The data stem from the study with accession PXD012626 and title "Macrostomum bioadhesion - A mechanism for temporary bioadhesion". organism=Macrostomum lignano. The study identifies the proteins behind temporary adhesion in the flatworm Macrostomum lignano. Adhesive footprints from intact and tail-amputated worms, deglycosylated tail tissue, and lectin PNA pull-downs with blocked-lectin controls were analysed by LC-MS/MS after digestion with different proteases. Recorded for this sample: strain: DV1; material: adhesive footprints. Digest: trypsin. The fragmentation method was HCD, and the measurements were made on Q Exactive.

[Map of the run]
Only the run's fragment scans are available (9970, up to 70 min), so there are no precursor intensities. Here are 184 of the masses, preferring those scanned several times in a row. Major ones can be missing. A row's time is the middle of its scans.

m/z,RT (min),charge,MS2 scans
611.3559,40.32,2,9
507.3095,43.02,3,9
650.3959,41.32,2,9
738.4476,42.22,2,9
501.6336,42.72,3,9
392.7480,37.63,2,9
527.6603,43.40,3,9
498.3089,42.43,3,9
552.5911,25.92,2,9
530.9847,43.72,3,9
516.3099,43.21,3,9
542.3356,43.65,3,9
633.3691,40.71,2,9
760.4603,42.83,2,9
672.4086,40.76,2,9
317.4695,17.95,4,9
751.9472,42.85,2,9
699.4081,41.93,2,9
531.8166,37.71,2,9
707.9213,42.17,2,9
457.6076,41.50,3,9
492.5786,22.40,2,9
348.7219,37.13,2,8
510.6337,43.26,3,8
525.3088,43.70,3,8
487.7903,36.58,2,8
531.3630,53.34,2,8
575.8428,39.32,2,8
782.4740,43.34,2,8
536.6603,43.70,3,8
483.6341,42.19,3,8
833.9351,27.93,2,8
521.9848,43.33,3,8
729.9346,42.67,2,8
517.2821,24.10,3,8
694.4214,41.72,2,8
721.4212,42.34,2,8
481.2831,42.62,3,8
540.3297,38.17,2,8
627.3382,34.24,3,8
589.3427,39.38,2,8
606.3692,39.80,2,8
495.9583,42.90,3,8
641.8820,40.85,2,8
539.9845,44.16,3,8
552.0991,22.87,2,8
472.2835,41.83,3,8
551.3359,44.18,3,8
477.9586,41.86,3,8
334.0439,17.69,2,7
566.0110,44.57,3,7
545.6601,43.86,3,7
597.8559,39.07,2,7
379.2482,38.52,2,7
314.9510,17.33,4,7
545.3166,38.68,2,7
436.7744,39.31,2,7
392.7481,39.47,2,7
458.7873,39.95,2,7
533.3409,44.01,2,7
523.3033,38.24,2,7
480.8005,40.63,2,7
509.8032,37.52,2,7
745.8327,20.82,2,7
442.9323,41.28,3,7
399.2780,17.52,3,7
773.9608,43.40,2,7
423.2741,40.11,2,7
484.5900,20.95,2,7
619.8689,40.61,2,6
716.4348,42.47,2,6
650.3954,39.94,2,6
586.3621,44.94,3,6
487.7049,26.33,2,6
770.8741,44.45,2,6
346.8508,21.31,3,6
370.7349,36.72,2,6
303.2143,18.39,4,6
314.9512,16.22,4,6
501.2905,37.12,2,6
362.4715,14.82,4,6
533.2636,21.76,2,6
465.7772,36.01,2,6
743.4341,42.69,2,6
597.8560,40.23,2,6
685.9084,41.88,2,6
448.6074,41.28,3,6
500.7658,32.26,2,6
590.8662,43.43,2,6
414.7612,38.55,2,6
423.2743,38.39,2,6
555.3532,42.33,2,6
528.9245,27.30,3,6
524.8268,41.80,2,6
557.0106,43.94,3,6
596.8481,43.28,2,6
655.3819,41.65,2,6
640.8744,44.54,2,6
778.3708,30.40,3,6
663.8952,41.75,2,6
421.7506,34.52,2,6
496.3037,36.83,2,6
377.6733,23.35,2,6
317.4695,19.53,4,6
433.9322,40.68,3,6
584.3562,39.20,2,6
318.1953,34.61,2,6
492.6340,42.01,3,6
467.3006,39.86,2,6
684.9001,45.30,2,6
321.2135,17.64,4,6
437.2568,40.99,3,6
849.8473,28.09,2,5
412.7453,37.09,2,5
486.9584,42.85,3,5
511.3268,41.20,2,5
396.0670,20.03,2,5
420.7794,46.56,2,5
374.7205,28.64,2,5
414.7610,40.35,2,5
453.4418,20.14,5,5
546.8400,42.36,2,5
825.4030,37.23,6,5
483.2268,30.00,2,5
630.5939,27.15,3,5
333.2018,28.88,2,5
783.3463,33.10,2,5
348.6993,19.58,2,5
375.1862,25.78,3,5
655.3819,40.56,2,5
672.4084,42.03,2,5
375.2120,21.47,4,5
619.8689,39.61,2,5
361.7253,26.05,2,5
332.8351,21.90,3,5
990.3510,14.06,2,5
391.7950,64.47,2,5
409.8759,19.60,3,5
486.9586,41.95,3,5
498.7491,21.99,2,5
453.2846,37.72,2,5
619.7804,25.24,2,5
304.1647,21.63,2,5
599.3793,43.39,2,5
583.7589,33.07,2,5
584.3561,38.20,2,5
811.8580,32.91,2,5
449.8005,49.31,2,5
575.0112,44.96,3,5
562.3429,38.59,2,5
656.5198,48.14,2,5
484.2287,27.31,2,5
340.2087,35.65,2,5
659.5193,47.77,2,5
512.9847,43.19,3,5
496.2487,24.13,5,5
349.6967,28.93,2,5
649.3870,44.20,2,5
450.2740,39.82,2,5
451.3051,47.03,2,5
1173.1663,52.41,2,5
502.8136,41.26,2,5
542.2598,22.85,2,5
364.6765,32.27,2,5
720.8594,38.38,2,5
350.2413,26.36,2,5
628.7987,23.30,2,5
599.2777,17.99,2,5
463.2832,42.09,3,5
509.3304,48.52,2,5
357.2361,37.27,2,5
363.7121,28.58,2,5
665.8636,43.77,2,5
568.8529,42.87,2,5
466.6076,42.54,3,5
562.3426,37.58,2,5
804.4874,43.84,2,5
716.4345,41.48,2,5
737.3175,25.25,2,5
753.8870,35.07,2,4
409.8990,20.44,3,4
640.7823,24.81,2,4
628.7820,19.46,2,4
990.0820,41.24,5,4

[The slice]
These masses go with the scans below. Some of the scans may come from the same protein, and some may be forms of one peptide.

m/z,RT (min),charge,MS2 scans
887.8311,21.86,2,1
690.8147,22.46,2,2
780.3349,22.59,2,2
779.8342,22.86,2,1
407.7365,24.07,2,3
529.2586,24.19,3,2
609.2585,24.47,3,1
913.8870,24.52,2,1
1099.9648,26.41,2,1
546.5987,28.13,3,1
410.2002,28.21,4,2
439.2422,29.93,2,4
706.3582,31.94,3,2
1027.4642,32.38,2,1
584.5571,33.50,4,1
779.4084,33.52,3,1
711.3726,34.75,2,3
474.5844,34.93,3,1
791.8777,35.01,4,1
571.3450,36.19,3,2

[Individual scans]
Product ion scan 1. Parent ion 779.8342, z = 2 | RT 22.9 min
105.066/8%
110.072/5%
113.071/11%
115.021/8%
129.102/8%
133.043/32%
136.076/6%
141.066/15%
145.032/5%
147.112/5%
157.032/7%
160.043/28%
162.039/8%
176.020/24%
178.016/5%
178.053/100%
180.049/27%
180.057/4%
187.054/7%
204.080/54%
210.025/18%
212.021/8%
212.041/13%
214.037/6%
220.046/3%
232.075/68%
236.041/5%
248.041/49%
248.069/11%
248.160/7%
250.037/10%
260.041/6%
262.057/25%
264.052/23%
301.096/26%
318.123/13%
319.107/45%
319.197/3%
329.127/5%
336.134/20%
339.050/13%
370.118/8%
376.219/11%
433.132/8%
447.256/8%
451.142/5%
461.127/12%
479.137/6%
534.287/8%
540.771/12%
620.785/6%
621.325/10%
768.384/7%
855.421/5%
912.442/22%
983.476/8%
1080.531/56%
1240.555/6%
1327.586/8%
Possible sequences:
  C[Carbamidomethyl]ASC[Carbamidomethyl]PAGSFSSAGATK [99%]
Source protein: MACPF domain-containing protein (BOX15_Mlig022132g2, A0A267E1U5)
Interpreted peaks:
105.066/8% = none
110.072/5% = none
113.071/11% = none
115.021/8% = none
129.102/8% = y1-18
133.043/32% = a1
136.076/6% = none
141.066/15% = none
145.032/5% = none
147.112/5% = y1
157.032/7% = none
160.043/28% = none
162.039/8% = none
176.020/24% = none
178.016/5% = none
178.053/100% = none
180.049/27% = none
180.057/4% = none
187.054/7% = none
204.080/54% = a2
210.025/18% = none
212.021/8% = none
212.041/13% = none
214.037/6% = none
220.046/3% = none
232.075/68% = b2
236.041/5% = none
248.041/49% = none
248.069/11% = internal-SC[Carbamidomethyl]
248.160/7% = y2
250.037/10% = none
260.041/6% = none
262.057/25% = none
264.052/23% = none
301.096/26% = b3-18
318.123/13% = none
319.107/45% = b3
319.197/3% = y3
329.127/5% = internal-C[Carbamidomethyl]PA
336.134/20% = none
339.050/13% = none
370.118/8% = none
376.219/11% = y4
433.132/8% = none
447.256/8% = y5
451.142/5% = a4
461.127/12% = b4-18
479.137/6% = b4
534.287/8% = y6
540.771/12% = y12^2
620.785/6% = y13^2
621.325/10% = y7
768.384/7% = y8
855.421/5% = y9
912.442/22% = y10
983.476/8% = y11
1080.531/56% = y12
1240.555/6% = y13
1327.586/8% = y14

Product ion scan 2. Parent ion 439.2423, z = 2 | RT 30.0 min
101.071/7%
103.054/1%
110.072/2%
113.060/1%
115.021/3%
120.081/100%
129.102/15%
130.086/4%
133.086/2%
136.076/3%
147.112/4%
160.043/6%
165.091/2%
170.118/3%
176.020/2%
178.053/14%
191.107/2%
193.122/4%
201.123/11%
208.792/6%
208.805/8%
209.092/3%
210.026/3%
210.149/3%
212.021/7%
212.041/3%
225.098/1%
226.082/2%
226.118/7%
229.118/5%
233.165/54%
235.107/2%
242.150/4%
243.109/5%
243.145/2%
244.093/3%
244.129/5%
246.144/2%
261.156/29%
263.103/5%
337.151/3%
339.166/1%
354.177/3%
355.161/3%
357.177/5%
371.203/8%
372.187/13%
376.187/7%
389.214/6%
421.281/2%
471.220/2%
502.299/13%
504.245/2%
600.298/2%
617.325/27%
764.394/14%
Possible sequences:
  LFDLQNK [98%]
Source protein: MACPF domain-containing protein (BOX15_Mlig022132g2, A0A267E1U5)
Interpreted peaks:
101.071/7% = immonium Q
103.054/1% = none
110.072/2% = none
113.060/1% = none
115.021/3% = none
120.081/100% = immonium F
129.102/15% = y1-18
130.086/4% = y1-17
133.086/2% = none
136.076/3% = none
147.112/4% = y1
160.043/6% = none
165.091/2% = none
170.118/3% = none
176.020/2% = none
178.053/14% = none
191.107/2% = none
193.122/4% = none
201.123/11% = internal-DL-28
208.792/6% = none
208.805/8% = none
209.092/3% = none
210.026/3% = none
210.149/3% = none
212.021/7% = none
212.041/3% = none
225.098/1% = none
226.082/2% = none
226.118/7% = none
229.118/5% = internal-DL
233.165/54% = a2
235.107/2% = internal-FD-28
242.150/4% = internal-LQ
243.109/5% = internal-QN
243.145/2% = b2-18
244.093/3% = none
244.129/5% = y2-17
246.144/2% = none
261.156/29% = b2
263.103/5% = internal-FD
337.151/3% = none
339.166/1% = none
354.177/3% = none
355.161/3% = none
357.177/5% = internal-DLQ
371.203/8% = y3-18
372.187/13% = y3-17
376.187/7% = b3
389.214/6% = y3
421.281/2% = none
471.220/2% = internal-DLQN
502.299/13% = y4
504.245/2% = internal-FDLQ
600.298/2% = b5-17
617.325/27% = b5
764.394/14% = y6

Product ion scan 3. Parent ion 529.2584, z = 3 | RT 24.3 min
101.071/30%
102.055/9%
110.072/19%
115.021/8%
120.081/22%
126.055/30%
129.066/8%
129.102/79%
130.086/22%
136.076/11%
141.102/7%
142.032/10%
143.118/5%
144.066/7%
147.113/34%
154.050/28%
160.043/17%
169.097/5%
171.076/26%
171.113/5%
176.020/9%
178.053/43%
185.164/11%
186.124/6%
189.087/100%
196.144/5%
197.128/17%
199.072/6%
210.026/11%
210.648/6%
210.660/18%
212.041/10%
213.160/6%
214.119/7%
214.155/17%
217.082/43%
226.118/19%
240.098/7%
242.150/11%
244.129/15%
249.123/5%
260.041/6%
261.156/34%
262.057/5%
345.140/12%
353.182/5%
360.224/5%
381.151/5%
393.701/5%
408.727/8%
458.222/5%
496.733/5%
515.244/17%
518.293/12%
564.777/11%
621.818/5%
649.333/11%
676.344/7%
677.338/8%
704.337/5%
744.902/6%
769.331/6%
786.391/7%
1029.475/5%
Possible sequences:
  SEQLVNEHMSAVNK [99%]
Source protein: MACPF domain-containing protein (BOX15_Mlig022132g2, A0A267E1U5)
Interpreted peaks:
101.071/30% = immonium Q
102.055/9% = immonium E
110.072/19% = immonium H
115.021/8% = none
120.081/22% = none
126.055/30% = none
129.066/8% = none
129.102/79% = y1-18
130.086/22% = y1-17
136.076/11% = none
141.102/7% = none
142.032/10% = none
143.118/5% = none
144.066/7% = none
147.113/34% = y1
154.050/28% = none
160.043/17% = none
169.097/5% = none
171.076/26% = none
171.113/5% = none
176.020/9% = none
178.053/43% = none
185.164/11% = none
186.124/6% = none
189.087/100% = a2
196.144/5% = none
197.128/17% = none
199.072/6% = b2-18
210.026/11% = none
210.648/6% = none
210.660/18% = none
212.041/10% = none
213.160/6% = none
214.119/7% = none
214.155/17% = none
217.082/43% = b2
226.118/19% = none
240.098/7% = none
242.150/11% = none
244.129/15% = y2-17
249.123/5% = none
260.041/6% = none
261.156/34% = y2
262.057/5% = none
345.140/12% = b3
353.182/5% = none
360.224/5% = y3
381.151/5% = internal-NEH
393.701/5% = y7^2
408.727/8% = none
458.222/5% = b4
496.733/5% = none
515.244/17% = y9^2
518.293/12% = y5
564.777/11% = y10^2
621.818/5% = none
649.333/11% = y6
676.344/7% = y12-18^2
677.338/8% = none
704.337/5% = none
744.902/6% = none
769.331/6% = none
786.391/7% = y7
1029.475/5% = y9

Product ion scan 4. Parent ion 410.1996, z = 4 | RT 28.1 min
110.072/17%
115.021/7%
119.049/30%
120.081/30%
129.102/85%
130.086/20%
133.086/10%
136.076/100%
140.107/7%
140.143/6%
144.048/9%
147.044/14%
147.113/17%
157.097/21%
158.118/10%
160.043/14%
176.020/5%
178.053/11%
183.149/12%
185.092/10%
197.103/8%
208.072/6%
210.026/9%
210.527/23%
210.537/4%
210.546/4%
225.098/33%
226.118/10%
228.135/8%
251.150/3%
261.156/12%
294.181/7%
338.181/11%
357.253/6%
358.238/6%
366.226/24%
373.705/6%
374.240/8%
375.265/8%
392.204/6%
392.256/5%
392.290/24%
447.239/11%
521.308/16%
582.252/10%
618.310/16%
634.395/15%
Possible sequences:
  YSHLEDFKEDLNK [99%]
Source protein: MACPF domain-containing protein (BOX15_Mlig022132g2, A0A267E1U5)
Interpreted peaks:
110.072/17% = immonium H
115.021/7% = none
119.049/30% = none
120.081/30% = immonium F
129.102/85% = y1-18
130.086/20% = y1-17
133.086/10% = none
136.076/100% = immonium Y
140.107/7% = none
140.143/6% = none
144.048/9% = none
147.044/14% = none
147.113/17% = y1
157.097/21% = none
158.118/10% = none
160.043/14% = none
176.020/5% = none
178.053/11% = none
183.149/12% = none
185.092/10% = none
197.103/8% = none
208.072/6% = none
210.026/9% = none
210.527/23% = none
210.537/4% = none
210.546/4% = none
225.098/33% = none
226.118/10% = none
228.135/8% = none
251.150/3% = none
261.156/12% = y2
294.181/7% = none
338.181/11% = internal-SHL
357.253/6% = none
358.238/6% = none
366.226/24% = none
373.705/6% = y6^2
374.240/8% = y3
375.265/8% = none
392.204/6% = none
392.256/5% = none
392.290/24% = none
447.239/11% = y7^2
521.308/16% = none
582.252/10% = none
618.310/16% = y5
634.395/15% = none

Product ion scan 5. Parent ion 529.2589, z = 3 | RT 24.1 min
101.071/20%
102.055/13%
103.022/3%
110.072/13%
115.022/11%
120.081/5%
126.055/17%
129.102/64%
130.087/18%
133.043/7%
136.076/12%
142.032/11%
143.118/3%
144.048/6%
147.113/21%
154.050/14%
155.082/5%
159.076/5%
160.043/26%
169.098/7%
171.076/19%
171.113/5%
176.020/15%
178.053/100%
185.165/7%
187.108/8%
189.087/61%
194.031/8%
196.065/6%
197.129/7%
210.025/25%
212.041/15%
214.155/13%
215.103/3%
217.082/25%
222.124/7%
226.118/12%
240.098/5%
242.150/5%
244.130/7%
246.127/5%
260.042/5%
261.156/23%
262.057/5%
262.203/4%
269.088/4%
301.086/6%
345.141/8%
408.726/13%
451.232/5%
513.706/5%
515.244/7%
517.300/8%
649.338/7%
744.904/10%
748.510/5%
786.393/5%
Same precursor as scan 3 and at about the same time. Recurring here: that scan's b2, b3, y1, y2, y6, y7 and y9^2.
Possible sequences:
  SEQLVNEHMSAVNK [99%]
Source protein: MACPF domain-containing protein (BOX15_Mlig022132g2, A0A267E1U5)
Interpreted peaks:
101.071/20% = immonium Q
102.055/13% = immonium E
103.022/3% = none
110.072/13% = immonium H
115.022/11% = none
120.081/5% = none
126.055/17% = none
129.102/64% = y1-18
130.087/18% = y1-17
133.043/7% = none
136.076/12% = none
142.032/11% = none
143.118/3% = none
144.048/6% = none
147.113/21% = y1
154.050/14% = none
155.082/5% = none
159.076/5% = none
160.043/26% = none
169.098/7% = none
171.076/19% = none
171.113/5% = none
176.020/15% = none
178.053/100% = none
185.165/7% = none
187.108/8% = none
189.087/61% = a2
194.031/8% = none
196.065/6% = none
197.129/7% = none
210.025/25% = none
212.041/15% = none
214.155/13% = none
215.103/3% = none
217.082/25% = b2
222.124/7% = none
226.118/12% = none
240.098/5% = none
242.150/5% = none
244.130/7% = y2-17
246.127/5% = none
260.042/5% = none
261.156/23% = y2
262.057/5% = none
262.203/4% = none
269.088/4% = none
301.086/6% = none
345.141/8% = b3
408.726/13% = none
451.232/5% = none
513.706/5% = none
515.244/7% = y9^2
517.300/8% = none
649.338/7% = y6
744.904/10% = none
748.510/5% = none
786.393/5% = y7

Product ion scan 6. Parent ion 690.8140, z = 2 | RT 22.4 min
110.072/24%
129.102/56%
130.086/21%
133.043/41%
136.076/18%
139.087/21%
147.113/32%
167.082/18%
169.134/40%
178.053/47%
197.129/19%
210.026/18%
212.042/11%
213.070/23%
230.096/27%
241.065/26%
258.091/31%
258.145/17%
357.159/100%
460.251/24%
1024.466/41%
Possible sequences:
  C[Carbamidomethyl]PVGSFSGEGQQK [90%]
Source protein: MACPF domain-containing protein (BOX15_Mlig022132g2, A0A267E1U5)
Interpreted peaks:
110.072/24% = none
129.102/56% = y1-18
130.086/21% = y1-17
133.043/41% = a1
136.076/18% = none
139.087/21% = none
147.113/32% = y1
167.082/18% = none
169.134/40% = internal-PV-28
178.053/47% = none
197.129/19% = internal-PV
210.026/18% = none
212.042/11% = none
213.070/23% = none
230.096/27% = a2
241.065/26% = none
258.091/31% = b2
258.145/17% = y2-17
357.159/100% = b3
460.251/24% = y4
1024.466/41% = y10

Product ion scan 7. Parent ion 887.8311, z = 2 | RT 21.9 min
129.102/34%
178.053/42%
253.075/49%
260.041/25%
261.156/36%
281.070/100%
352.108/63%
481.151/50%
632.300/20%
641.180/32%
Possible sequences:
  C[Pyro-carbamidomethyl]HAEC[Carbamidomethyl]INC[Carbamidomethyl]DAANDNK [40%]
  something unlisted [60%]
Source protein: MACPF domain-containing protein (BOX15_Mlig022132g2, A0A267E1U5), if the peptide is right
Interpreted peaks:
129.102/34% = y1-18
178.053/42% = none
253.075/49% = a2
260.041/25% = none
261.156/36% = y2
281.070/100% = b2
352.108/63% = b3
481.151/50% = b4
632.300/20% = y6
641.180/32% = b5

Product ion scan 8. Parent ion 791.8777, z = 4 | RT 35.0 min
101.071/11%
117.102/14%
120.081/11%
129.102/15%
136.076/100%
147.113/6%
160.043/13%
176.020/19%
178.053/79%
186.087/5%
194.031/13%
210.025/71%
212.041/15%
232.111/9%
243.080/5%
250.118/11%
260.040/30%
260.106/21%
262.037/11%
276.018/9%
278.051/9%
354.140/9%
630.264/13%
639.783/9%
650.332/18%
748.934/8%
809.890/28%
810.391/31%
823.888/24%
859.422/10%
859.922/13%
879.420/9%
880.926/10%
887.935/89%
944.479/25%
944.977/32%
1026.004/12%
Possible sequences:
  VC[Carbamidomethyl]QNQIDAANYIGVGFDGRGYYNAQSRK [90%]
Source protein: MACPF domain-containing protein (BOX15_Mlig022132g2, A0A267E1U5)
Interpreted peaks:
101.071/11% = immonium Q
117.102/14% = none
120.081/11% = immonium F
129.102/15% = y1-18
136.076/100% = immonium Y
147.113/6% = y1
160.043/13% = none
176.020/19% = none
178.053/79% = none
186.087/5% = internal-AN
194.031/13% = none
210.025/71% = none
212.041/15% = none
232.111/9% = a2
243.080/5% = none
250.118/11% = none
260.040/30% = none
260.106/21% = b2
262.037/11% = none
276.018/9% = none
278.051/9% = none
354.140/9% = none
630.264/13% = b5
639.783/9% = none
650.332/18% = y11^2
748.934/8% = none
809.890/28% = y14^2
810.391/31% = y14^2+i
823.888/24% = none
859.422/10% = y15^2
859.922/13% = y15^2+i
879.420/9% = y16-17^2
880.926/10% = none
887.935/89% = y16^2
944.479/25% = y17^2
944.977/32% = y17^2+i
1026.004/12% = y18^2

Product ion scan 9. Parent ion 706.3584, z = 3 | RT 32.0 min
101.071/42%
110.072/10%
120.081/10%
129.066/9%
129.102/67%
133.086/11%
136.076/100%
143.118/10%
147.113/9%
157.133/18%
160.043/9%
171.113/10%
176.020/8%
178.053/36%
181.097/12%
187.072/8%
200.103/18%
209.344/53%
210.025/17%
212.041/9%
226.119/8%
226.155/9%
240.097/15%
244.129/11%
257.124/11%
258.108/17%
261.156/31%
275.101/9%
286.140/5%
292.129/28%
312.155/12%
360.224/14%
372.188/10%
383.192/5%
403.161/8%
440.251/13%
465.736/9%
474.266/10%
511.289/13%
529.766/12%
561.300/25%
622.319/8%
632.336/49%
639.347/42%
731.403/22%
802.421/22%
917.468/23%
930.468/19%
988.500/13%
Possible sequences:
  KPDVAQYQQAADAVASNVNK [99%]
Source protein: MACPF domain-containing protein (BOX15_Mlig022132g2, A0A267E1U5)
Interpreted peaks:
101.071/42% = immonium Q
110.072/10% = none
120.081/10% = none
129.066/9% = none
129.102/67% = y1-18
133.086/11% = none
136.076/100% = immonium Y
143.118/10% = internal-VA-28
147.113/9% = y1
157.133/18% = none
160.043/9% = none
171.113/10% = internal-VA
176.020/8% = none
178.053/36% = none
181.097/12% = none
187.072/8% = internal-AD
200.103/18% = internal-AQ
209.344/53% = none
210.025/17% = none
212.041/9% = none
226.119/8% = none
226.155/9% = b2
240.097/15% = none
244.129/11% = y2-17
257.124/11% = internal-QQ
258.108/17% = internal-AAD
261.156/31% = y2
275.101/9% = none
286.140/5% = internal-DVA
292.129/28% = internal-QY
312.155/12% = internal-PDV
360.224/14% = y3
372.188/10% = internal-VASN
383.192/5% = internal-PDVA
403.161/8% = none
440.251/13% = b4
465.736/9% = b8^2
474.266/10% = y4
511.289/13% = b5
529.766/12% = b9^2
561.300/25% = y5
622.319/8% = b6-17
632.336/49% = y6
639.347/42% = b6
731.403/22% = y7
802.421/22% = none
917.468/23% = y9
930.468/19% = b8
988.500/13% = y10

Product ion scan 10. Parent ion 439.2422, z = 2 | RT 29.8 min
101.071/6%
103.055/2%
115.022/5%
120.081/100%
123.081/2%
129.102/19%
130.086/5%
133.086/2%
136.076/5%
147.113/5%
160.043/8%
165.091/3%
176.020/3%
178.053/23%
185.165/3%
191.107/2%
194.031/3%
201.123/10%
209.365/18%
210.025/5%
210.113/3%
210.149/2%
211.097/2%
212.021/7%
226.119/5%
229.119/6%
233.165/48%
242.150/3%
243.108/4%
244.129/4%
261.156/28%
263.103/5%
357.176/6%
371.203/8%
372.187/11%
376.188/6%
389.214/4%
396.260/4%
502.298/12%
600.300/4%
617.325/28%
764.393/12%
The same precursor as scan 2 and at about the same time. The peaks in common include that scan's b3, b5, y1, y3, y4 and y6.
Possible sequences:
  LFDLQNK [99%]
Source protein: MACPF domain-containing protein (BOX15_Mlig022132g2, A0A267E1U5)
Interpreted peaks:
101.071/6% = immonium Q
103.055/2% = none
115.022/5% = none
120.081/100% = immonium F
123.081/2% = none
129.102/19% = y1-18
130.086/5% = y1-17
133.086/2% = none
136.076/5% = none
147.113/5% = y1
160.043/8% = none
165.091/3% = none
176.020/3% = none
178.053/23% = none
185.165/3% = none
191.107/2% = none
194.031/3% = none
201.123/10% = internal-DL-28
209.365/18% = none
210.025/5% = none
210.113/3% = none
210.149/2% = none
211.097/2% = none
212.021/7% = none
226.119/5% = none
229.119/6% = internal-DL
233.165/48% = a2
242.150/3% = internal-LQ
243.108/4% = internal-QN
244.129/4% = y2-17
261.156/28% = none
263.103/5% = internal-FD
357.176/6% = internal-DLQ
371.203/8% = y3-18
372.187/11% = y3-17
376.188/6% = b3
389.214/4% = y3
396.260/4% = none
502.298/12% = y4
600.300/4% = b5-17
617.325/28% = b5
764.393/12% = y6

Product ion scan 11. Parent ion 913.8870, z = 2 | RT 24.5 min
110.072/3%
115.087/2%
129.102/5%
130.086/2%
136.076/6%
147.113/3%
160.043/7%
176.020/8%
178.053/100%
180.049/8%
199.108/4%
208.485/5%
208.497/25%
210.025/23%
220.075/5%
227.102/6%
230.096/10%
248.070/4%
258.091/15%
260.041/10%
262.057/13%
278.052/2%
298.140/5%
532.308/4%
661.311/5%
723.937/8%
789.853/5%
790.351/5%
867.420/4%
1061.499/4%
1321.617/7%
Possible sequences:
  C[Carbamidomethyl]SPC[Carbamidomethyl]PYGHYGDSQGLK selected as M+1 [90%]
Source protein: MACPF domain-containing protein (BOX15_Mlig022132g2, A0A267E1U5)
Interpreted peaks:
110.072/3% = immonium H
115.087/2% = none
129.102/5% = y1-18
130.086/2% = y1-17
136.076/6% = immonium Y
147.113/3% = y1
160.043/7% = none
176.020/8% = none
178.053/100% = none
180.049/8% = none
199.108/4% = none
208.485/5% = none
208.497/25% = none
210.025/23% = none
220.075/5% = a2
227.102/6% = none
230.096/10% = none
248.070/4% = b2
258.091/15% = none
260.041/10% = none
262.057/13% = none
278.052/2% = none
298.140/5% = none
532.308/4% = y5
661.311/5% = y12^2
723.937/8% = none
789.853/5% = y14^2
790.351/5% = y14^2+i
867.420/4% = y8
1061.499/4% = y10
1321.617/7% = y12

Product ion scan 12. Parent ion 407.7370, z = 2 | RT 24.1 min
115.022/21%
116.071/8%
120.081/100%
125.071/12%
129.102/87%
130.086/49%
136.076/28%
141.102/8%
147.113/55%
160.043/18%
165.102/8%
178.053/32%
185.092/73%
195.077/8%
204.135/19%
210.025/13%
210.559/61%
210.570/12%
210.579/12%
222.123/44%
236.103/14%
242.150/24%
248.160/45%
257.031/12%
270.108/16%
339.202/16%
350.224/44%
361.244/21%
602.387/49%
Possible sequences:
  DPGALITK [95%]
Source protein: MACPF domain-containing protein (BOX15_Mlig022132g2, A0A267E1U5)
Interpreted peaks:
115.022/21% = none
116.071/8% = none
120.081/100% = none
125.071/12% = none
129.102/87% = y1-18
130.086/49% = y1-17
136.076/28% = none
141.102/8% = none
147.113/55% = y1
160.043/18% = none
165.102/8% = none
178.053/32% = none
185.092/73% = a2
195.077/8% = b2-18
204.135/19% = none
210.025/13% = none
210.559/61% = none
210.570/12% = none
210.579/12% = none
222.123/44% = none
236.103/14% = none
242.150/24% = internal-GAL
248.160/45% = y2
257.031/12% = none
270.108/16% = b3
339.202/16% = internal-PGAL
350.224/44% = y7^2
361.244/21% = y3
602.387/49% = y6

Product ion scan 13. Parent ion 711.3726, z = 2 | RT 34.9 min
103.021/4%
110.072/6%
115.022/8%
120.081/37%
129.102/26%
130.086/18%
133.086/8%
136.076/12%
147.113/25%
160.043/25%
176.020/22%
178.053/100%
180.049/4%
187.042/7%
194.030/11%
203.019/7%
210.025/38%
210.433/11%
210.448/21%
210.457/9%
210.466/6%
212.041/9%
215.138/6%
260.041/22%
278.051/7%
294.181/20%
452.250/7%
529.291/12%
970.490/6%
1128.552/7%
Possible sequences:
  RLC[Carbamidomethyl]VPC[Carbamidomethyl]LAGTFK [90%]
Source protein: MACPF domain-containing protein (BOX15_Mlig022132g2, A0A267E1U5)
Interpreted peaks:
103.021/4% = none
110.072/6% = none
115.022/8% = none
120.081/37% = immonium F
129.102/26% = y1-18
130.086/18% = y1-17
133.086/8% = none
136.076/12% = none
147.113/25% = y1
160.043/25% = none
176.020/22% = none
178.053/100% = none
180.049/4% = none
187.042/7% = none
194.030/11% = none
203.019/7% = none
210.025/38% = none
210.433/11% = none
210.448/21% = none
210.457/9% = none
210.466/6% = none
212.041/9% = none
215.138/6% = none
260.041/22% = none
278.051/7% = none
294.181/20% = y2
452.250/7% = y4
529.291/12% = b4
970.490/6% = b8
1128.552/7% = none

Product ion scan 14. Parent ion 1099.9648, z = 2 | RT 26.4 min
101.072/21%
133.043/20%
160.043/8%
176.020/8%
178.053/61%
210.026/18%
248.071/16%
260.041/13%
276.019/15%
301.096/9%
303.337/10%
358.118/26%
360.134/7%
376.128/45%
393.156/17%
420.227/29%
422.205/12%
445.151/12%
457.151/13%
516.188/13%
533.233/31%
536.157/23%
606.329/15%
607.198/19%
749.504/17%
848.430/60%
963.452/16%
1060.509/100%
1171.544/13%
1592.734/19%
Possible sequences:
  C[Carbamidomethyl]SQC[Carbamidomethyl]APGSYQPN[Deamidated]GGQSVC[Carbamidomethyl]IK [90%]
Source protein: MACPF domain-containing protein (BOX15_Mlig022132g2, A0A267E1U5)
Interpreted peaks:
101.072/21% = immonium Q
133.043/20% = a1
160.043/8% = none
176.020/8% = none
178.053/61% = none
210.026/18% = none
248.071/16% = b2
260.041/13% = none
276.019/15% = none
301.096/9% = none
303.337/10% = none
358.118/26% = b3-18
360.134/7% = internal-QC[Carbamidomethyl]A
376.128/45% = b3
393.156/17% = none
420.227/29% = y3
422.205/12% = none
445.151/12% = none
457.151/13% = none
516.188/13% = none
533.233/31% = internal-PGSYQ
536.157/23% = b4
606.329/15% = y5
607.198/19% = b5
749.504/17% = none
848.430/60% = y8
963.452/16% = y9
1060.509/100% = y10
1171.544/13% = y11-17
1592.734/19% = y15

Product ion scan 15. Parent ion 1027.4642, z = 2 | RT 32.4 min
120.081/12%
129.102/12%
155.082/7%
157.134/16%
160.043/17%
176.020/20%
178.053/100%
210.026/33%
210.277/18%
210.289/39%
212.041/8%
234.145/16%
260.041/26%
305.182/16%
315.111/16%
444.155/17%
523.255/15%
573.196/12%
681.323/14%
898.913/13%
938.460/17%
Possible sequences:
  AGEPGC[Carbamidomethyl]EEATLGTVSASMASK selected as M+1 [90%]
Source protein: MACPF domain-containing protein (BOX15_Mlig022132g2, A0A267E1U5)
Interpreted peaks:
120.081/12% = none
129.102/12% = y1-18
155.082/7% = none
157.134/16% = none
160.043/17% = none
176.020/20% = none
178.053/100% = none
210.026/33% = none
210.277/18% = none
210.289/39% = none
212.041/8% = none
234.145/16% = y2
260.041/26% = none
305.182/16% = y3
315.111/16% = none
444.155/17% = none
523.255/15% = y5
573.196/12% = none
681.323/14% = y7
898.913/13% = none
938.460/17% = y10

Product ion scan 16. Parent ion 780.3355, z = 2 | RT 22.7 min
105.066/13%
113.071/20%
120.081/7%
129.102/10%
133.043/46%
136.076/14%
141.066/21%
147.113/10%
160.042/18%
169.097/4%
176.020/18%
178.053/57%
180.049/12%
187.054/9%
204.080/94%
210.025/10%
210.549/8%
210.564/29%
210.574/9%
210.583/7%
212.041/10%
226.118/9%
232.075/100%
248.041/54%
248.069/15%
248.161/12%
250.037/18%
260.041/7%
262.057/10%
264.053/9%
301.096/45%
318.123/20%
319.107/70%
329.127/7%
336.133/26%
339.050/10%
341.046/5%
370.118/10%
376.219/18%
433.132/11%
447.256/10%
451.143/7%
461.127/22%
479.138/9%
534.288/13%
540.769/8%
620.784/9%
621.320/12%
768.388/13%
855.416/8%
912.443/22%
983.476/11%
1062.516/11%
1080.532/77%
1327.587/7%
Possible sequences:
  C[Carbamidomethyl]ASC[Carbamidomethyl]PAGSFSSAGATK selected as M+1 [99%]
Source protein: MACPF domain-containing protein (BOX15_Mlig022132g2, A0A267E1U5)
Interpreted peaks:
105.066/13% = none
113.071/20% = none
120.081/7% = immonium F
129.102/10% = y1-18
133.043/46% = a1
136.076/14% = none
141.066/21% = none
147.113/10% = y1
160.042/18% = none
169.097/4% = internal-PA
176.020/18% = none
178.053/57% = none
180.049/12% = none
187.054/9% = none
204.080/94% = a2
210.025/10% = none
210.549/8% = none
210.564/29% = none
210.574/9% = none
210.583/7% = none
212.041/10% = none
226.118/9% = internal-PAG
232.075/100% = b2
248.041/54% = none
248.069/15% = internal-SC[Carbamidomethyl]
248.161/12% = y2
250.037/18% = none
260.041/7% = none
262.057/10% = none
264.053/9% = none
301.096/45% = b3-18
318.123/20% = none
319.107/70% = b3
329.127/7% = internal-C[Carbamidomethyl]PA
336.133/26% = none
339.050/10% = none
341.046/5% = none
370.118/10% = none
376.219/18% = y4
433.132/11% = none
447.256/10% = y5
451.143/7% = a4
461.127/22% = b4-18
479.138/9% = b4
534.288/13% = y6
540.769/8% = y12^2
620.784/9% = y13^2
621.320/12% = y7
768.388/13% = y8
855.416/8% = y9
912.443/22% = y10
983.476/11% = y11
1062.516/11% = y12-18
1080.532/77% = y12
1327.587/7% = y14

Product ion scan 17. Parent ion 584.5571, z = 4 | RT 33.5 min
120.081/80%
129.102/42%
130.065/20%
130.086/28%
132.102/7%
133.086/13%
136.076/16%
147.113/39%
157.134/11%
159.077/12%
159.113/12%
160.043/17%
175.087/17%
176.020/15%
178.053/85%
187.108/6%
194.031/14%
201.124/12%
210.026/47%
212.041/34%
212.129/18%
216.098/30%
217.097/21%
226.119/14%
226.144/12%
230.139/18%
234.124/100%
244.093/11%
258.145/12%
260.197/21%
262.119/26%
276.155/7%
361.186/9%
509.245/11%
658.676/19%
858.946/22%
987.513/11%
Possible sequences:
  NFVSGIAVTRSGKPC[Carbamidomethyl]QGWEIK selected as M+1 [90%]
Source protein: a variant or close relative of MACPF domain-containing protein (BOX15_Mlig022132g2, A0A267E1U5)
Interpreted peaks:
120.081/80% = immonium F
129.102/42% = y1-18
130.065/20% = none
130.086/28% = y1-17
132.102/7% = none
133.086/13% = none
136.076/16% = none
147.113/39% = y1
157.134/11% = none
159.077/12% = none
159.113/12% = internal-VS-28
160.043/17% = none
175.087/17% = none
176.020/15% = none
178.053/85% = none
187.108/6% = internal-VS
194.031/14% = none
201.124/12% = internal-VT
210.026/47% = none
212.041/34% = none
212.129/18% = none
216.098/30% = none
217.097/21% = none
226.119/14% = none
226.144/12% = none
230.139/18% = none
234.124/100% = a2
244.093/11% = none
258.145/12% = internal-SGI
260.197/21% = y2
262.119/26% = b2
276.155/7% = none
361.186/9% = b3
509.245/11% = y8^2
658.676/19% = y18^3
858.946/22% = y15^2
987.513/11% = y18^2

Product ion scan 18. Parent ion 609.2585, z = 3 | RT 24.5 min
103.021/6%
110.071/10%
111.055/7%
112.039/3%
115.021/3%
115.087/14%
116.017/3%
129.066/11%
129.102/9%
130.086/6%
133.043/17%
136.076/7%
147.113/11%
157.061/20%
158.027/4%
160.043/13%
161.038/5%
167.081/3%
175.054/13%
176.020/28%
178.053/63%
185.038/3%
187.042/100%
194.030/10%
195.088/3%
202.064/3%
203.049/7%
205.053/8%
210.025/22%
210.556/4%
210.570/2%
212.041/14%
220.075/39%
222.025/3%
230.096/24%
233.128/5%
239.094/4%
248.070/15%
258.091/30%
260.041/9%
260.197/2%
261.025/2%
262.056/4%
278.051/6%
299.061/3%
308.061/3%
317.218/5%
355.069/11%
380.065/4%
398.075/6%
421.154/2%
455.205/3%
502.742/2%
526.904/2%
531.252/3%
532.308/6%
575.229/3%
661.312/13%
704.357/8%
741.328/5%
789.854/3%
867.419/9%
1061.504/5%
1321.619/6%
Possible sequences:
  C[Carbamidomethyl]SPC[Carbamidomethyl]PYGHYGDSQGLK [99%]
Source protein: MACPF domain-containing protein (BOX15_Mlig022132g2, A0A267E1U5)
Interpreted peaks:
103.021/6% = none
110.071/10% = immonium H
111.055/7% = none
112.039/3% = none
115.021/3% = none
115.087/14% = none
116.017/3% = none
129.066/11% = none
129.102/9% = y1-18
130.086/6% = y1-17
133.043/17% = a1
136.076/7% = immonium Y
147.113/11% = y1
157.061/20% = none
158.027/4% = none
160.043/13% = none
161.038/5% = none
167.081/3% = none
175.054/13% = none
176.020/28% = none
178.053/63% = none
185.038/3% = none
187.042/100% = none
194.030/10% = none
195.088/3% = none
202.064/3% = none
203.049/7% = none
205.053/8% = none
210.025/22% = none
210.556/4% = none
210.570/2% = none
212.041/14% = none
220.075/39% = a2
222.025/3% = none
230.096/24% = none
233.128/5% = none
239.094/4% = none
248.070/15% = b2
258.091/30% = none
260.041/9% = none
260.197/2% = y2
261.025/2% = none
262.056/4% = none
278.051/6% = none
299.061/3% = none
308.061/3% = none
317.218/5% = y3
355.069/11% = none
380.065/4% = none
398.075/6% = none
421.154/2% = internal-C[Carbamidomethyl]PY
455.205/3% = internal-PYGH
502.742/2% = y9^2
526.904/2% = y14^3
531.252/3% = y10^2
532.308/6% = y5
575.229/3% = internal-PC[Carbamidomethyl]PYG
661.312/13% = y12^2
704.357/8% = y7
741.328/5% = y13^2
789.854/3% = y14^2
867.419/9% = y8
1061.504/5% = y10
1321.619/6% = y12

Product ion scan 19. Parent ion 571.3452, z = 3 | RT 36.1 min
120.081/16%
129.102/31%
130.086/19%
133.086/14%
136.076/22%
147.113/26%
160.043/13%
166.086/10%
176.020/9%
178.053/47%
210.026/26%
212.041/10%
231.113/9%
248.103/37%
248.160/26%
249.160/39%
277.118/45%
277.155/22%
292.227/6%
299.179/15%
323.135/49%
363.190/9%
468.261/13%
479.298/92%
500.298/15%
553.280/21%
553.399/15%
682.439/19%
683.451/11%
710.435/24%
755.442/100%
Possible sequences:
  TGLLRVDPRVFPITK [60%]
  something unlisted [40%]
Source protein: MACPF domain-containing protein (BOX15_Mlig022132g2, A0A267E1U5), if the peptide is right
Interpreted peaks:
120.081/16% = immonium F
129.102/31% = y1-18
130.086/19% = y1-17
133.086/14% = none
136.076/22% = none
147.113/26% = y1
160.043/13% = none
166.086/10% = none
176.020/9% = none
178.053/47% = none
210.026/26% = none
212.041/10% = none
231.113/9% = none
248.103/37% = none
248.160/26% = y2
249.160/39% = none
277.118/45% = none
277.155/22% = none
292.227/6% = none
299.179/15% = none
323.135/49% = none
363.190/9% = none
468.261/13% = none
479.298/92% = y8^2
500.298/15% = internal-PRVF
553.280/21% = none
553.399/15% = none
682.439/19% = none
683.451/11% = none
710.435/24% = internal-PRVFPI
755.442/100% = b7

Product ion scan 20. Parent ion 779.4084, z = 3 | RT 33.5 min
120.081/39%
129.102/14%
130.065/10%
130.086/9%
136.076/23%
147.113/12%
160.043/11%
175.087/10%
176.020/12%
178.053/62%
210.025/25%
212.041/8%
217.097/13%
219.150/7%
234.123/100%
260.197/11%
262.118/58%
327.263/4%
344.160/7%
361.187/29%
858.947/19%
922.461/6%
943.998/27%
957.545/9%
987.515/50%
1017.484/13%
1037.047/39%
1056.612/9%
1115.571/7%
Possible sequences:
  NFVSGIAVTRSGKPC[Carbamidomethyl]QGWEIK selected as M+2 [90%]
Source protein: a variant or close relative of MACPF domain-containing protein (BOX15_Mlig022132g2, A0A267E1U5)
Interpreted peaks:
120.081/39% = immonium F
129.102/14% = y1-18
130.065/10% = none
130.086/9% = y1-17
136.076/23% = none
147.113/12% = y1
160.043/11% = none
175.087/10% = none
176.020/12% = none
178.053/62% = none
210.025/25% = none
212.041/8% = none
217.097/13% = none
219.150/7% = none
234.123/100% = a2
260.197/11% = y2
262.118/58% = b2
327.263/4% = none
344.160/7% = b3-17
361.187/29% = b3
858.947/19% = y15^2
922.461/6% = none
943.998/27% = y17^2
957.545/9% = none
987.515/50% = y18^2
1017.484/13% = y8
1037.047/39% = y19^2
1056.612/9% = none
1115.571/7% = none

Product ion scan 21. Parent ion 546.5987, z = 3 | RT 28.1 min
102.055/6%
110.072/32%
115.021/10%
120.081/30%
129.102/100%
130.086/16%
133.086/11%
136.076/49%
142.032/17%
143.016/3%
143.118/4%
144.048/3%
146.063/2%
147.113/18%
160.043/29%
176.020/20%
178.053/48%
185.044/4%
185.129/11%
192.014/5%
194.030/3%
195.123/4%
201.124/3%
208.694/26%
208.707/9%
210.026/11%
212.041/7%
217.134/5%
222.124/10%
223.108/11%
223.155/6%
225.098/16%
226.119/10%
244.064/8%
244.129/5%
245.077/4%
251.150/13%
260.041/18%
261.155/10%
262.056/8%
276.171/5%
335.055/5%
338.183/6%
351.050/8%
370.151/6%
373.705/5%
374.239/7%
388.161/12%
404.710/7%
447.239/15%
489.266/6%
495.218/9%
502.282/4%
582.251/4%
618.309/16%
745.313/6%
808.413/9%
The same neutral mass as scan 4, in a different charge state and at about the same time. The peaks in common include that scan's y1, y2, y3, y5, y6^2 and y7^2.
Possible sequences:
  YSHLEDFKEDLNK [99%]
Source protein: MACPF domain-containing protein (BOX15_Mlig022132g2, A0A267E1U5)
Interpreted peaks:
102.055/6% = immonium E
110.072/32% = immonium H
115.021/10% = none
120.081/30% = immonium F
129.102/100% = y1-18
130.086/16% = y1-17
133.086/11% = none
136.076/49% = immonium Y
142.032/17% = none
143.016/3% = none
143.118/4% = none
144.048/3% = none
146.063/2% = none
147.113/18% = y1
160.043/29% = none
176.020/20% = none
178.053/48% = none
185.044/4% = none
185.129/11% = none
192.014/5% = none
194.030/3% = none
195.123/4% = none
201.124/3% = none
208.694/26% = none
208.707/9% = none
210.026/11% = none
212.041/7% = none
217.134/5% = none
222.124/10% = none
223.108/11% = a2
223.155/6% = none
225.098/16% = none
226.119/10% = none
244.064/8% = none
244.129/5% = y2-17
245.077/4% = none
251.150/13% = none
260.041/18% = none
261.155/10% = y2
262.056/8% = none
276.171/5% = none
335.055/5% = none
338.183/6% = internal-SHL
351.050/8% = none
370.151/6% = b3-18
373.705/5% = y6^2
374.239/7% = y3
388.161/12% = b3
404.710/7% = none
447.239/15% = y7^2
489.266/6% = y4
495.218/9% = internal-HLED
502.282/4% = none
582.251/4% = none
618.309/16% = y5
745.313/6% = b6
808.413/9% = none

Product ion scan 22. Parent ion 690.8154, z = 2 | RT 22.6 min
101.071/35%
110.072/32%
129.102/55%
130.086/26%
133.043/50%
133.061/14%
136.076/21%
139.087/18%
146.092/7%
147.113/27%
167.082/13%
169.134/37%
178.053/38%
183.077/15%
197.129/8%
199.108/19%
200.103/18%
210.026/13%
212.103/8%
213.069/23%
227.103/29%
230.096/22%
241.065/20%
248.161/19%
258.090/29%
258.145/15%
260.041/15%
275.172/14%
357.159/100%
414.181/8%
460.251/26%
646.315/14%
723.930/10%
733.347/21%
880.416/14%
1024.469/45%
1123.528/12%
Same precursor as scan 6 and at about the same time. Recurring here: scan 6's b2, b3, y1, y4 and y10.
Possible sequences:
  C[Carbamidomethyl]PVGSFSGEGQQK [99%]
Source protein: MACPF domain-containing protein (BOX15_Mlig022132g2, A0A267E1U5)
Interpreted peaks:
101.071/35% = immonium Q
110.072/32% = none
129.102/55% = y1-18
130.086/26% = y1-17
133.043/50% = a1
133.061/14% = none
136.076/21% = none
139.087/18% = none
146.092/7% = none
147.113/27% = y1
167.082/13% = none
169.134/37% = internal-PV-28
178.053/38% = none
183.077/15% = none
197.129/8% = internal-PV
199.108/19% = none
200.103/18% = none
210.026/13% = none
212.103/8% = none
213.069/23% = none
227.103/29% = none
230.096/22% = a2
241.065/20% = none
248.161/19% = none
258.090/29% = b2
258.145/15% = y2-17
260.041/15% = none
275.172/14% = y2
357.159/100% = b3
414.181/8% = b4
460.251/26% = y4
646.315/14% = y6
723.930/10% = none
733.347/21% = y7
880.416/14% = y8
1024.469/45% = y10
1123.528/12% = y11

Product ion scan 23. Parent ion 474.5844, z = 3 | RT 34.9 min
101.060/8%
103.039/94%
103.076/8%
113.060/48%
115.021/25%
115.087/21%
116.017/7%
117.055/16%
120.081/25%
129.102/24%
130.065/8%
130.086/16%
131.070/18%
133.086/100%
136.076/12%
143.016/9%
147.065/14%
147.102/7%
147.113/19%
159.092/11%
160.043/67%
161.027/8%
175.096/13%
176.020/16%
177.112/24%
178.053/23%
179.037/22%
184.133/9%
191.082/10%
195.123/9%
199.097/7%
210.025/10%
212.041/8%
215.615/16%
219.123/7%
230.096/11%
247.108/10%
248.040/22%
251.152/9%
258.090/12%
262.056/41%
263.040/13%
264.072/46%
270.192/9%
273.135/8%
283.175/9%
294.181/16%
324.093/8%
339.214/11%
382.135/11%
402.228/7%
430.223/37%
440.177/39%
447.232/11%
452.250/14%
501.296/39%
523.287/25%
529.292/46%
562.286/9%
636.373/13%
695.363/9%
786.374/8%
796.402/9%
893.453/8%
The same neutral mass as scan 13, in a different charge state and at about the same time. Recurring here: that scan's b4, y1, y2 and y4.
Possible sequences:
  RLC[Carbamidomethyl]VPC[Carbamidomethyl]LAGTFK [99%]
Source protein: MACPF domain-containing protein (BOX15_Mlig022132g2, A0A267E1U5)
Interpreted peaks:
101.060/8% = none
103.039/94% = none
103.076/8% = none
113.060/48% = none
115.021/25% = none
115.087/21% = none
116.017/7% = none
117.055/16% = none
120.081/25% = immonium F
129.102/24% = y1-18
130.065/8% = none
130.086/16% = y1-17
131.070/18% = none
133.086/100% = none
136.076/12% = none
143.016/9% = none
147.065/14% = none
147.102/7% = none
147.113/19% = y1
159.092/11% = none
160.043/67% = none
161.027/8% = none
175.096/13% = none
176.020/16% = none
177.112/24% = none
178.053/23% = none
179.037/22% = none
184.133/9% = none
191.082/10% = none
195.123/9% = none
199.097/7% = none
210.025/10% = none
212.041/8% = none
215.615/16% = b3^2
219.123/7% = none
230.096/11% = none
247.108/10% = none
248.040/22% = none
251.152/9% = none
258.090/12% = none
262.056/41% = none
263.040/13% = none
264.072/46% = none
270.192/9% = b2
273.135/8% = none
283.175/9% = none
294.181/16% = y2
324.093/8% = none
339.214/11% = none
382.135/11% = none
402.228/7% = a3
430.223/37% = b3
440.177/39% = none
447.232/11% = y8^2
452.250/14% = y4
501.296/39% = a4
523.287/25% = y5
529.292/46% = b4
562.286/9% = none
636.373/13% = y6
695.363/9% = none
786.374/8% = b6
796.402/9% = y7
893.453/8% = y8

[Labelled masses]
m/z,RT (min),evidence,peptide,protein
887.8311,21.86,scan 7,C[Pyro-carbamidomethyl]HAEC[Carbamidomethyl]INC[Carbamidomethyl]DAANDNK (only a guess),"MACPF domain-containing protein (A0A267E1U5), if the peptide is right"
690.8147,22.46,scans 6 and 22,C[Carbamidomethyl]PVGSFSGEGQQK,MACPF domain-containing protein (A0A267E1U5)
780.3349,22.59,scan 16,C[Carbamidomethyl]ASC[Carbamidomethyl]PAGSFSSAGATK selected as M+1,MACPF domain-containing protein (A0A267E1U5)
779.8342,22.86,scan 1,C[Carbamidomethyl]ASC[Carbamidomethyl]PAGSFSSAGATK,MACPF domain-containing protein (A0A267E1U5)
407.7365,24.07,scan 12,DPGALITK,MACPF domain-containing protein (A0A267E1U5)
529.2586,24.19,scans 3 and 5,SEQLVNEHMSAVNK,MACPF domain-containing protein (A0A267E1U5)
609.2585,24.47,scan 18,C[Carbamidomethyl]SPC[Carbamidomethyl]PYGHYGDSQGLK,MACPF domain-containing protein (A0A267E1U5)
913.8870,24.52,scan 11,C[Carbamidomethyl]SPC[Carbamidomethyl]PYGHYGDSQGLK selected as M+1,MACPF domain-containing protein (A0A267E1U5)
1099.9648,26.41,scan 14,C[Carbamidomethyl]SQC[Carbamidomethyl]APGSYQPN[Deamidated]GGQSVC[Carbamidomethyl]IK,MACPF domain-containing protein (A0A267E1U5)
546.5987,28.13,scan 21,YSHLEDFKEDLNK,MACPF domain-containing protein (A0A267E1U5)
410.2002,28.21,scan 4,YSHLEDFKEDLNK,MACPF domain-containing protein (A0A267E1U5)
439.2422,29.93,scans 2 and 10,LFDLQNK,MACPF domain-containing protein (A0A267E1U5)
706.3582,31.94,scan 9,KPDVAQYQQAADAVASNVNK,MACPF domain-containing protein (A0A267E1U5)
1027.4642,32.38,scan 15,AGEPGC[Carbamidomethyl]EEATLGTVSASMASK selected as M+1,MACPF domain-containing protein (A0A267E1U5)
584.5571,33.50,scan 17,NFVSGIAVTRSGKPC[Carbamidomethyl]QGWEIK selected as M+1,a variant or close relative of MACPF domain-containing protein (A0A267E1U5)
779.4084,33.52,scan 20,NFVSGIAVTRSGKPC[Carbamidomethyl]QGWEIK selected as M+2,a variant or close relative of MACPF domain-containing protein (A0A267E1U5)
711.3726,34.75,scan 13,RLC[Carbamidomethyl]VPC[Carbamidomethyl]LAGTFK,MACPF domain-containing protein (A0A267E1U5)
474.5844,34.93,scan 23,RLC[Carbamidomethyl]VPC[Carbamidomethyl]LAGTFK,MACPF domain-containing protein (A0A267E1U5)
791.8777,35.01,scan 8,VC[Carbamidomethyl]QNQIDAANYIGVGFDGRGYYNAQSRK,MACPF domain-containing protein (A0A267E1U5)
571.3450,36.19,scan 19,TGLLRVDPRVFPITK (uncertain),"MACPF domain-containing protein (A0A267E1U5), if the peptide is right"

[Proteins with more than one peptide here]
- Scans 1, 2, 3, 4, 5, 6, 8, 9, 10, 11, 12, 13, 14, 15, 16, 17, 18, 20, 21, 22 and 23: 13 peptides of MACPF domain-containing protein (BOX15_Mlig022132g2, A0A267E1U5) or of its close relatives. Scans 7 and 19 may belong here too.